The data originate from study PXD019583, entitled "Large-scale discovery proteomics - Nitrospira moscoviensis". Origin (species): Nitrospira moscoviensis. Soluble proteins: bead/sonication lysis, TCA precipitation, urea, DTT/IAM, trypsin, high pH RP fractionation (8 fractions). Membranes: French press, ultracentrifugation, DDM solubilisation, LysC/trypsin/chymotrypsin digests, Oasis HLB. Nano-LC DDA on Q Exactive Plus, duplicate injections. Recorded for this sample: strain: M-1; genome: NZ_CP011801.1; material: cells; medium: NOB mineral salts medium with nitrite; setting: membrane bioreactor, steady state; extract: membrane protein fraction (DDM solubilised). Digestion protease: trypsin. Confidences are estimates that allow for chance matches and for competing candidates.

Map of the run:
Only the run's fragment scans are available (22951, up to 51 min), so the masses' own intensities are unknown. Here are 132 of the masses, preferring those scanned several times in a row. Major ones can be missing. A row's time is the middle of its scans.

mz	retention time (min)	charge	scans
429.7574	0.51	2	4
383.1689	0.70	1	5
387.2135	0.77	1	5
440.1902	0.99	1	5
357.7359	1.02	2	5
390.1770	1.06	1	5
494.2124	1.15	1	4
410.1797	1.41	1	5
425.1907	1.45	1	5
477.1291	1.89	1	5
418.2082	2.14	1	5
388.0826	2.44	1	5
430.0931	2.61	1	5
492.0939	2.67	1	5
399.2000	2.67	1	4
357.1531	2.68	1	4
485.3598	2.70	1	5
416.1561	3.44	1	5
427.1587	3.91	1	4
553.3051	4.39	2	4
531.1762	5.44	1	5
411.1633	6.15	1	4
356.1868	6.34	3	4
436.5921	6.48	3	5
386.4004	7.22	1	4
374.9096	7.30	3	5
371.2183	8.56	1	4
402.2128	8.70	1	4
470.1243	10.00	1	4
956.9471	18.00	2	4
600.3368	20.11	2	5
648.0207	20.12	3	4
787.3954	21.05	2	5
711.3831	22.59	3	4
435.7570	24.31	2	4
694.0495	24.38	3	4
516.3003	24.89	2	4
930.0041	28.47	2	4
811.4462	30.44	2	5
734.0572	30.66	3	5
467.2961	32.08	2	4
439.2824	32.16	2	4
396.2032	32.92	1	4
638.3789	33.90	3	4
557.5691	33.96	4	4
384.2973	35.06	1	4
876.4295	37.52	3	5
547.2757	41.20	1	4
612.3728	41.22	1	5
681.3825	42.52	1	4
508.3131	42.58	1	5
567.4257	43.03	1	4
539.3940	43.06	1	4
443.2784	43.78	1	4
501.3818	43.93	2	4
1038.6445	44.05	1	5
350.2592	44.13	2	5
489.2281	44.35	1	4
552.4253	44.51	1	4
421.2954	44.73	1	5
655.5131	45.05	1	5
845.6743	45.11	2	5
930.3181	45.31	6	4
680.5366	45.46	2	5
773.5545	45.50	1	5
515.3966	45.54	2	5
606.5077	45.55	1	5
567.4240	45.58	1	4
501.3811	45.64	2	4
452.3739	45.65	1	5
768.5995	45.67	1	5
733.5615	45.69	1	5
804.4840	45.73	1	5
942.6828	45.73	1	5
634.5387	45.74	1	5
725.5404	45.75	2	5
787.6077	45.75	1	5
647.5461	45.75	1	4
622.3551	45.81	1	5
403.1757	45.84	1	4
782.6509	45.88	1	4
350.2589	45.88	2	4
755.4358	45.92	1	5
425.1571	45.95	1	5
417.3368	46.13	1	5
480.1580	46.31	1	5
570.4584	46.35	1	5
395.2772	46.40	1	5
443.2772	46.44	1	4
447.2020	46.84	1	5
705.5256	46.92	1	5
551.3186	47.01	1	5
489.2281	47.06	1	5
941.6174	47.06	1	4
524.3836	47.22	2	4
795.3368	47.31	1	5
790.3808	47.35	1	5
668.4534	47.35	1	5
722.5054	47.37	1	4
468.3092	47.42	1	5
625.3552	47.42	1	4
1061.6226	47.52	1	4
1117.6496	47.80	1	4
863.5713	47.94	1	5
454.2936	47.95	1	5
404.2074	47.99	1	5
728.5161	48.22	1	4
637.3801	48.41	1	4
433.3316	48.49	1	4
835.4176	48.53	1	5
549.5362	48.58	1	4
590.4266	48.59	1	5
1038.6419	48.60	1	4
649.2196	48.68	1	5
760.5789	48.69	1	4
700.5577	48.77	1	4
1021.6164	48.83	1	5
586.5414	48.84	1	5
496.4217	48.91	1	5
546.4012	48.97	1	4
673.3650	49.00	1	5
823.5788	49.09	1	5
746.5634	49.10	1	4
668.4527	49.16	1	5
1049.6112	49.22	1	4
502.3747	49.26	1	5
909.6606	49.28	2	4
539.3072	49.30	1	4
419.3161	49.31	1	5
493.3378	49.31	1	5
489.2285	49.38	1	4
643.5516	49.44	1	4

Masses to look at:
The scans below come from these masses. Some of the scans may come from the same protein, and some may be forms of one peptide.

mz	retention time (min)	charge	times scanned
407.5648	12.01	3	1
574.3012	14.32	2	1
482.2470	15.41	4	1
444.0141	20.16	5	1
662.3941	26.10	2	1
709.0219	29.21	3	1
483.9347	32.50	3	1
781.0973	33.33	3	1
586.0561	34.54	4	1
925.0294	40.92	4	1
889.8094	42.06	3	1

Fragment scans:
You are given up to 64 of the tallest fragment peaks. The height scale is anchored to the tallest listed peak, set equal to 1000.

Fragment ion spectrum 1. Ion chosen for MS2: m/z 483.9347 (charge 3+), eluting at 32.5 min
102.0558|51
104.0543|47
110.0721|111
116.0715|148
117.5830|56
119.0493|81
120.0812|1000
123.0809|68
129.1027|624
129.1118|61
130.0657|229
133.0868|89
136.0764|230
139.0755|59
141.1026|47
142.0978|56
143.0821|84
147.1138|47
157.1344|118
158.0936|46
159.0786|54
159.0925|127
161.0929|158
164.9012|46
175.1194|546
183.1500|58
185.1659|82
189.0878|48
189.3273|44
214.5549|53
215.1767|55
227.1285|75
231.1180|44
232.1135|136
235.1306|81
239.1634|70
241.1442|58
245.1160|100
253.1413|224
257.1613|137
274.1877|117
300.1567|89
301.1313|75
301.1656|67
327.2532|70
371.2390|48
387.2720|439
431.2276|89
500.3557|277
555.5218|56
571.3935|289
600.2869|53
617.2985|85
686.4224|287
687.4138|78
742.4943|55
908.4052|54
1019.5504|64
Assignments: [(175.12, "y1 +R"), (274.19, "y2 +V"), (387.27, "y3 +L"), (500.36, "y4 +L"), (571.39, "y5 +A"), (686.42, "y6 +D"), (189.09, "b2 +ST"), (159.09, "b3(2+) +K"), (431.23, "b4 +N"), (617.30, "b5 +W"), (158.09, "y1-17"), (257.16, "y2-17"), (300.16, "b3-17"), (600.29, "b5-17"), (161.09, "a2"), (301.13, "internal NW"), (120.08, "immonium F")]
Proposed sequence: STKNWFDALLVR
Est. probability: 0.99

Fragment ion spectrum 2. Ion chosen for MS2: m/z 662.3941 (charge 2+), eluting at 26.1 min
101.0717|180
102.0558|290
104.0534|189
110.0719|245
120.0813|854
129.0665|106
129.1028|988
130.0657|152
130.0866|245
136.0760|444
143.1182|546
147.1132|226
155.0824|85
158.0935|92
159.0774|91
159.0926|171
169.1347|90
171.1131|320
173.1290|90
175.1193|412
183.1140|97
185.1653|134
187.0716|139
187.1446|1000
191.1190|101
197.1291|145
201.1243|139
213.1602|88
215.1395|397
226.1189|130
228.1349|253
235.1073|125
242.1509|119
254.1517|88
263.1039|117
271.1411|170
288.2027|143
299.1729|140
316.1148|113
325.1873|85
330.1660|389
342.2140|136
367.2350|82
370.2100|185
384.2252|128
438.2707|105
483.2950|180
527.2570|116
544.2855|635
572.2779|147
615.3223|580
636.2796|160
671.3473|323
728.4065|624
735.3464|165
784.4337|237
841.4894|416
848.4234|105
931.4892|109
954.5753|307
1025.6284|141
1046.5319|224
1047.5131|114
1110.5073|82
Assignments: [(175.12, "y1 +R"), (544.29, "y5"), (615.32, "y6 +A"), (728.41, "y7 +L"), (841.49, "y8 +L"), (954.58, "y9 +L"), (129.07, "b2 +GA"), (228.13, "b3 +V"), (299.17, "b4 +A"), (370.21, "b5 +A"), (483.30, "b6 +L"), (158.09, "y1-17"), (527.26, "y5-17"), (101.07, "a2"), (342.21, "a5"), (242.15, "internal AVA")]
Proposed sequence: GAVAALLLAPQSGR
Est. probability: 0.99

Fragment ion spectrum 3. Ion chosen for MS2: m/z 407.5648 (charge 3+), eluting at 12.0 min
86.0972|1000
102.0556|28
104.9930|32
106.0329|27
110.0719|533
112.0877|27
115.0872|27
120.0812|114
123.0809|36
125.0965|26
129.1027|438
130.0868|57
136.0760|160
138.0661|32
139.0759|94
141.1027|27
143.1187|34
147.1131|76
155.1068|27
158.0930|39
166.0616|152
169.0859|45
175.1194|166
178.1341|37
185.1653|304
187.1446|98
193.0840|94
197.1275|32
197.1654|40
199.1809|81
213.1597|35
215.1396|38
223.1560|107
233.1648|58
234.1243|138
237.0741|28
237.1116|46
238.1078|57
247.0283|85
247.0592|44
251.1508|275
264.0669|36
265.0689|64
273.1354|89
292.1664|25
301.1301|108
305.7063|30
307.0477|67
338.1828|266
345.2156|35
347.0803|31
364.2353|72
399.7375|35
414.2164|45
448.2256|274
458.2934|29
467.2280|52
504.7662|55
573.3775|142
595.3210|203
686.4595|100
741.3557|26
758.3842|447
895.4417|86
Assignments: [(175.12, "y1 +R"), (338.18, "y2 +Y"), (467.23, "y3 +E"), (595.32, "y4 +K"), (758.38, "y5 +Y"), (895.44, "y6 +H"), (448.23, "y6(2+)"), (504.77, "y7(2+) +L"), (213.16, "b2 +VI"), (158.09, "y1-17"), (741.36, "y5-17"), (185.17, "a2"), (223.16, "internal LH-28"), (251.15, "internal LH"), (273.14, "internal HY-28"), (292.17, "internal YK"), (301.13, "internal HY"), (364.24, "internal ILH"), (414.22, "internal LHY"), (86.10, "immonium L/I"), (102.06, "immonium E"), (110.07, "immonium H"), (112.09, "immonium R-17"), (136.08, "immonium Y")]
Proposed sequence: VILHYKEYR
Est. probability: 0.99

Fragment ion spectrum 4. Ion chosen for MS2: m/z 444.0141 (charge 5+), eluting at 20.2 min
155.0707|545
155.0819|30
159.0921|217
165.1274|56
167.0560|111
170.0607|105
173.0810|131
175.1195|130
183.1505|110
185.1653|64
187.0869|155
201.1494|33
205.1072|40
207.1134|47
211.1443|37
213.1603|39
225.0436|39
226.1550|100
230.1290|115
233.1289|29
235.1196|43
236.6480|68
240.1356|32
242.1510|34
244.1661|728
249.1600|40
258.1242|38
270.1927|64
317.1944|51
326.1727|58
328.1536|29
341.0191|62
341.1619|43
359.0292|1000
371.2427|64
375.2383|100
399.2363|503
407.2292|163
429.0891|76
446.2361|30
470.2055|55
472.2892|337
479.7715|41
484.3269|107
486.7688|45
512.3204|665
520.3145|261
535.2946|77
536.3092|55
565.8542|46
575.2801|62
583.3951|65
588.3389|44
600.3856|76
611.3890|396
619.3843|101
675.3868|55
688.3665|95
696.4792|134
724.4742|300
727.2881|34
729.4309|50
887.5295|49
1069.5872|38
Assignments: [(175.12, "y1 +R"), (375.24, "y3 +SL"), (472.29, "y4 +P"), (236.65, "y4(2+)"), (600.39, "y5 +K"), (729.43, "y6 +E"), (486.77, "y8(2+) +GW"), (1069.59, "y9 +P"), (535.29, "y9(2+)"), (258.12, "b2 +AW"), (270.19, "y2-18"), (230.13, "a2"), (159.09, "immonium W")]
Proposed sequence: AWYDEHAHHPGWEKPSLR
Est. probability: 0.90

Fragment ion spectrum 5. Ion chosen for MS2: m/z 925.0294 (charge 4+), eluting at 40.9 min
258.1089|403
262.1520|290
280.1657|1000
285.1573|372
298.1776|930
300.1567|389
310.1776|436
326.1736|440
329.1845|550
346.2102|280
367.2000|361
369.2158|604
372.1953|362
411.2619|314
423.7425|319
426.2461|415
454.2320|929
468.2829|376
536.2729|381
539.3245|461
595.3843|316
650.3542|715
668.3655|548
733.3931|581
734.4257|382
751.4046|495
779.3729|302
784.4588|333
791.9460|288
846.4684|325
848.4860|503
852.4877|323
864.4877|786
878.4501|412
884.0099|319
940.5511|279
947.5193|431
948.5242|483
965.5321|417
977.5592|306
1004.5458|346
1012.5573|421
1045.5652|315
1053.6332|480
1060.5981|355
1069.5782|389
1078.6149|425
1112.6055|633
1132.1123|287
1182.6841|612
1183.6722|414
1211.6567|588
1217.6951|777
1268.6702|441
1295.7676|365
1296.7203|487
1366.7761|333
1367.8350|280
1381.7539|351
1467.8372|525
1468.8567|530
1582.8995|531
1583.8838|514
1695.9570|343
Assignments: [(346.21, "y3 +QAK"), (784.46, "y7"), (940.55, "y8 +R"), (1053.63, "y9 +L"), (1182.68, "y10 +E"), (1295.77, "y11 +I"), (1467.84, "y13 +TA"), (734.43, "y13(2+)"), (1582.90, "y14 +D"), (791.95, "y14(2+)"), (1695.96, "y15 +I"), (848.49, "y15(2+)"), (884.01, "y16(2+) +A"), (948.52, "y17(2+) +E"), (1012.56, "y18(2+) +Q"), (1112.61, "y20(2+) +SL"), (1217.70, "y22(2+) +PI"), (668.37, "b6"), (864.49, "b8 +PV"), (965.53, "b9 +T"), (1078.61, "b10 +L"), (329.18, "y3-17"), (650.35, "b6-18"), (846.47, "b8-18"), (947.52, "b9-18"), (1060.60, "b10-18"), (258.11, "internal QE"), (280.17, "internal PVT-18"), (298.18, "internal PVT"), (300.16, "internal AID"), (326.17, "internal PID"), (369.22, "internal APIS"), (411.26, "internal PVTL"), (454.23, "internal PIDQ"), (595.38, "internal PVTLLA")]
Proposed sequence: LTPIDQPVTLLAPISLQEAIDTAIELRPEIVQAK as its M+1 isotope
Est. probability: 0.99

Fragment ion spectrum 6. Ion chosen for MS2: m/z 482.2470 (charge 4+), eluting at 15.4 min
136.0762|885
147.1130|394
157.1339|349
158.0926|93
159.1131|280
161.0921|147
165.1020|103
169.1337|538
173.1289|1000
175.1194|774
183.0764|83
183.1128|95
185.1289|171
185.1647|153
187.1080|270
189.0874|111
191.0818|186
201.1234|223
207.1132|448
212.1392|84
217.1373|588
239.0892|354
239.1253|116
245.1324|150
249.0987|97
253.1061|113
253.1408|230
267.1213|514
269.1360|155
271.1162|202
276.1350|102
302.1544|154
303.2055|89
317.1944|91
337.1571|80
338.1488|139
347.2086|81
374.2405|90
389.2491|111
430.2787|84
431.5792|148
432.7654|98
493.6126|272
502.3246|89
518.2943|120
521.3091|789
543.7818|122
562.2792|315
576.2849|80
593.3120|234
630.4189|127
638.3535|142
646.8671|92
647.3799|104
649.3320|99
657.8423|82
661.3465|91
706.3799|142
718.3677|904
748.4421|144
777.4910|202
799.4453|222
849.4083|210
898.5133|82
Assignments: [(175.12, "y1 +R"), (593.31, "y4 +FRD"), (543.78, "y8(2+)"), (657.84, "y10(2+) +EV"), (185.13, "b2 +IA"), (158.09, "y1-17"), (576.28, "y4-17"), (157.13, "a2")]
Proposed sequence: IAQNNAEVEQHVFRDR
Est. probability: 0.90

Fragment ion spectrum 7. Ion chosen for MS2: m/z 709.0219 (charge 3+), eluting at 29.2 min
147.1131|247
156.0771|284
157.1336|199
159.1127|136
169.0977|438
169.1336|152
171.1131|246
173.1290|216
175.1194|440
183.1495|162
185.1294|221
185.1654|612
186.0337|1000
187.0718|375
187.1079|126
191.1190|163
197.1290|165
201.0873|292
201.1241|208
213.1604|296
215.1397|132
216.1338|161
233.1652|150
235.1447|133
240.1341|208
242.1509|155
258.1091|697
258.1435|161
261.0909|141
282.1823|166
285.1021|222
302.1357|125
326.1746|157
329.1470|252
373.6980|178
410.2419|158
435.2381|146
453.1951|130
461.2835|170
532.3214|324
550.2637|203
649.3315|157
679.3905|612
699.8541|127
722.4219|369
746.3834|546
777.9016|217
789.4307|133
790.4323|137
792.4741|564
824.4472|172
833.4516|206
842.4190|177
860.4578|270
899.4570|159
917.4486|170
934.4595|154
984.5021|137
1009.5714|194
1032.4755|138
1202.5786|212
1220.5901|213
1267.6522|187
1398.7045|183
Assignments: [(147.11, "y1 +K"), (824.45, "y7"), (1009.57, "y9 +GK"), (1267.65, "y11 +EE"), (1398.70, "y12 +M"), (699.85, "y12(2+)"), (777.90, "y14(2+) +GV"), (842.42, "y15(2+) +E"), (258.11, "b3 +AGE"), (329.15, "b4 +A")]
Proposed sequence: AGEALEGVMEEGKSFVESKK
Est. probability: 0.90

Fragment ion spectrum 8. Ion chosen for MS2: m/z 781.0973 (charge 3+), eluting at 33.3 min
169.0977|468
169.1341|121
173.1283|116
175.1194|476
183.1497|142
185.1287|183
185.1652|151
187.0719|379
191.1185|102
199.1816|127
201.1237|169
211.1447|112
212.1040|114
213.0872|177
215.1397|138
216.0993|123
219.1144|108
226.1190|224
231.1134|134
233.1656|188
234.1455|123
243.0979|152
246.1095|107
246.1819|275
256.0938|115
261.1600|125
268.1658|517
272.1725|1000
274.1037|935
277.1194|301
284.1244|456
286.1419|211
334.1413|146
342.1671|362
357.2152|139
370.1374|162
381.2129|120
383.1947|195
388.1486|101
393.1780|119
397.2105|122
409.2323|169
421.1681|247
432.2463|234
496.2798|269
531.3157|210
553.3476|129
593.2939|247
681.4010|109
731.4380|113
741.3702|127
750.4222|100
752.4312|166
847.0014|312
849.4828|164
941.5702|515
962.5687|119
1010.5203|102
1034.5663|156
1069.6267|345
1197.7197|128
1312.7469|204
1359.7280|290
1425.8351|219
Assignments: [(246.18, "y2 +VK"), (432.25, "y4 +GE"), (531.32, "y5 +V"), (731.44, "y7 +TV"), (941.57, "y9 +PL"), (1069.63, "y11 +GA"), (1197.72, "y12 +K"), (1312.75, "y13 +D"), (1425.84, "y14 +I"), (847.00, "y17(2+) +PAV"), (274.10, "b3 +SGE"), (421.17, "b4 +F"), (357.22, "y3-18"), (256.09, "b3-18"), (246.11, "a3"), (393.18, "a4"), (226.12, "internal GAP"), (268.17, "internal PAV"), (284.12, "internal DPA"), (286.14, "internal VGE"), (334.14, "internal GEF"), (383.19, "internal DPAV"), (397.21, "internal LDPA"), (496.28, "internal PAVID")]
Proposed sequence: SGEFLDPAVIDKGAPLTVVGEVK
Est. probability: 0.99

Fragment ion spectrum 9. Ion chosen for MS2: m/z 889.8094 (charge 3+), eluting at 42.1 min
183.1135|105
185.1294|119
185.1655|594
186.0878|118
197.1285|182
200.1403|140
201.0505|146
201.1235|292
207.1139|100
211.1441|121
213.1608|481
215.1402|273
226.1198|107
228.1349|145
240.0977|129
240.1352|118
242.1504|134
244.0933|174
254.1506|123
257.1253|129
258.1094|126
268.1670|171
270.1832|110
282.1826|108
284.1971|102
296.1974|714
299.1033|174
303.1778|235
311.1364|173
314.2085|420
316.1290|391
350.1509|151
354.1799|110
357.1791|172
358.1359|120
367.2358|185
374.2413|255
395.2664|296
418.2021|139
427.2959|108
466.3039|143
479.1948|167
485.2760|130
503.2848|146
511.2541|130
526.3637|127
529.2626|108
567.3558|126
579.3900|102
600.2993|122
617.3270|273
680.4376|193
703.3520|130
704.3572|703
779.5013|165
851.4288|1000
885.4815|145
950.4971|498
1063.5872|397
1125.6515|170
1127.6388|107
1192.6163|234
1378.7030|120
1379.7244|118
Assignments: [(374.24, "y3 +NLK"), (503.28, "y4 +E"), (617.33, "y5 +N"), (704.36, "y6 +S"), (851.43, "y7 +F"), (950.50, "y8 +V"), (1063.59, "y9 +L"), (1192.62, "y10 +E"), (1378.70, "y11 +W"), (213.16, "b2 +VL"), (314.21, "b3 +T"), (526.36, "b5 +VL"), (1125.65, "b11"), (485.28, "y4-18"), (600.30, "y5-17"), (296.20, "b3-18"), (395.27, "b4-18"), (579.39, "b6-18"), (680.44, "b7-18"), (779.50, "b8-18"), (185.17, "a2"), (183.11, "internal TV-18"), (185.13, "internal LA"), (197.13, "internal LT-18"), (200.14, "internal NL-28"), (201.12, "internal TV"), (215.14, "internal LT"), (228.13, "internal NL"), (240.10, "internal EQ-18"), (244.09, "internal NE"), (258.11, "internal EQ"), (284.20, "internal VLA"), (316.13, "internal WE"), (350.15, "internal YW"), (357.18, "internal VEQ"), (358.14, "internal NEN"), (427.30, "internal LTVL"), (479.19, "internal YWE")]
Proposed sequence: VLTVLATVEQAYWELVFSNENLK as its M+1 isotope
Est. probability: 0.99

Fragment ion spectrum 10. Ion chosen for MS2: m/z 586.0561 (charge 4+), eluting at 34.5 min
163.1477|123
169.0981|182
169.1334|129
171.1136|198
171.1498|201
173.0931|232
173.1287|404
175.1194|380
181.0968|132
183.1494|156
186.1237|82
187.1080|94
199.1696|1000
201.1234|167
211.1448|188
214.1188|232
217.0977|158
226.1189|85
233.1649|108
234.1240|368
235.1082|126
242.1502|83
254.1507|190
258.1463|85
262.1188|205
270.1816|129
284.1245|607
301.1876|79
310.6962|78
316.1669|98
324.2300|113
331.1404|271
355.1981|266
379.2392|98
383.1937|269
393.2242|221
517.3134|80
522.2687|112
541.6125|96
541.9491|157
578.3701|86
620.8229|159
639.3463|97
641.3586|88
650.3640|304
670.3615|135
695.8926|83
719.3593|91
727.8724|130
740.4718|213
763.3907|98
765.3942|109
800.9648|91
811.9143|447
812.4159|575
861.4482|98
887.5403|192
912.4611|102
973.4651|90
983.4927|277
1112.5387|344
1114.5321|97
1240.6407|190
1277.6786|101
Assignments: [(175.12, "y1 +R"), (393.22, "y3 +FA"), (522.27, "y4 +E"), (650.36, "y5 +K"), (765.39, "y6 +D"), (383.19, "y6(2+)"), (912.46, "y7 +F"), (983.49, "y8 +A"), (1112.54, "y9 +E"), (1240.64, "y10 +K"), (620.82, "y10(2+)"), (670.36, "y11(2+) +V"), (727.87, "y12(2+) +D"), (763.39, "y13(2+) +A"), (811.91, "y14(2+) +P"), (541.61, "y14(3+)"), (861.45, "y15(2+) +V"), (173.09, "b2 +AT"), (254.15, "b3-18"), (284.12, "internal PAD"), (355.20, "internal SVPA"), (541.95, "y14(3+) 13C"), (812.42, "y14(2+) 13C")]
Proposed sequence: ATVNFSVPADVKEAFDKEFAR
Est. probability: 0.90

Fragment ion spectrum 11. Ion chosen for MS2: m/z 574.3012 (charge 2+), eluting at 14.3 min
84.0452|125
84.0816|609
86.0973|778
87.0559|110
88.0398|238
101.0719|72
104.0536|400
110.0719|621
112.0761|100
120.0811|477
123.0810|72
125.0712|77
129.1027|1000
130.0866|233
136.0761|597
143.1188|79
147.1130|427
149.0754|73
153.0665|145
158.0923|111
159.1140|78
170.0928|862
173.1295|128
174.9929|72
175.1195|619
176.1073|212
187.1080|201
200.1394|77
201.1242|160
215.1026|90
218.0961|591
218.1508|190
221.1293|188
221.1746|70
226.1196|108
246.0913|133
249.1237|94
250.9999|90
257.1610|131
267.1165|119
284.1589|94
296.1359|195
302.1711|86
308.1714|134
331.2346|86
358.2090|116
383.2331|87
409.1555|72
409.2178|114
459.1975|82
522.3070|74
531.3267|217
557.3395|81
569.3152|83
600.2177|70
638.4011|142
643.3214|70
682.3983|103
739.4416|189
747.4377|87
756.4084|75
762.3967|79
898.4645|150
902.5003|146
Assignments: [(147.11, "y1 +K"), (218.15, "y2 +A"), (331.23, "y3 +L"), (638.40, "y6 +GHI"), (739.44, "y7 +T"), (902.50, "y8 +Y"), (246.09, "b2 +NM"), (409.16, "b3 +Y"), (129.10, "y1-18"), (130.09, "y1-17"), (200.14, "y2-18"), (201.12, "y2-17"), (87.06, "a1"), (218.10, "a2"), (296.14, "internal TGH"), (308.17, "internal GHI"), (409.22, "internal TGHI"), (459.20, "internal YTGH"), (84.08, "immonium K-17"), (86.10, "immonium L/I"), (104.05, "immonium M"), (110.07, "immonium H"), (136.08, "immonium Y")]
Proposed sequence: NMYTGHILAK
Est. probability: 0.99

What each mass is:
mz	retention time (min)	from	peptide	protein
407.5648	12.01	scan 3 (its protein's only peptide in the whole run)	VILHYKEYR	6-phosphogluconate dehydrogenase (A0A0K2GJS0) (rests on one peptide)
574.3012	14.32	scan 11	NMYTGHILAK	Putative SAM-dependent methyltransferase (A0A0K2GGA7)
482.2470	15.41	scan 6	IAQNNAEVEQHVFRDR	Putative Outer membrane efflux protein (A0A0K2GGL0)
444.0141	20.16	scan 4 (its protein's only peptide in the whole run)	AWYDEHAHHPGWEKPSLR	Nitrogen regulatory protein P-II (A0A0K2GGY9) (rests on one peptide)
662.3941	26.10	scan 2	GAVAALLLAPQSGR	YtxH domain-containing protein (A0A0K2GGS7)
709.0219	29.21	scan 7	AGEALEGVMEEGKSFVESKK	YtxH domain-containing protein (A0A0K2GGS7)
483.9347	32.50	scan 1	STKNWFDALLVR	Putative SAM-dependent methyltransferase (A0A0K2GGA7)
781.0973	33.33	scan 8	SGEFLDPAVIDKGAPLTVVGEVK	Outer membrane lipoprotein, Slp family (A0A0K2GDN9)
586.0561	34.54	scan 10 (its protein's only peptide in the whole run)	ATVNFSVPADVKEAFDKEFAR	Uncharacterized protein (A0A0K2G967) (rests on one peptide)
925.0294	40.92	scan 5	LTPIDQPVTLLAPISLQEAIDTAIELRPEIVQAK as its M+1 isotope	Putative Outer membrane efflux protein (A0A0K2GGL0)
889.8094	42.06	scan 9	VLTVLATVEQAYWELVFSNENLK as its M+1 isotope	Putative Outer membrane efflux protein (A0A0K2GGL0)

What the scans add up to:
- Scans 1 and 11: 2 peptides of Putative SAM-dependent methyltransferase (NITMOv2_3497, A0A0K2GGA7). These scans cover residues 28-39 and 302-311 of its 314 residues.
- Scans 2 and 7: 2 peptides of YtxH domain-containing protein (NITMOv2_3430, A0A0K2GGS7). These scans cover residues 28-41 and 65-84 of its 111 residues.
- Scans 5, 6 and 9: 3 peptides of Putative Outer membrane efflux protein (NITMOv2_3577, A0A0K2GGL0). These scans cover residues 190-228 and 303-336 of its 520 residues.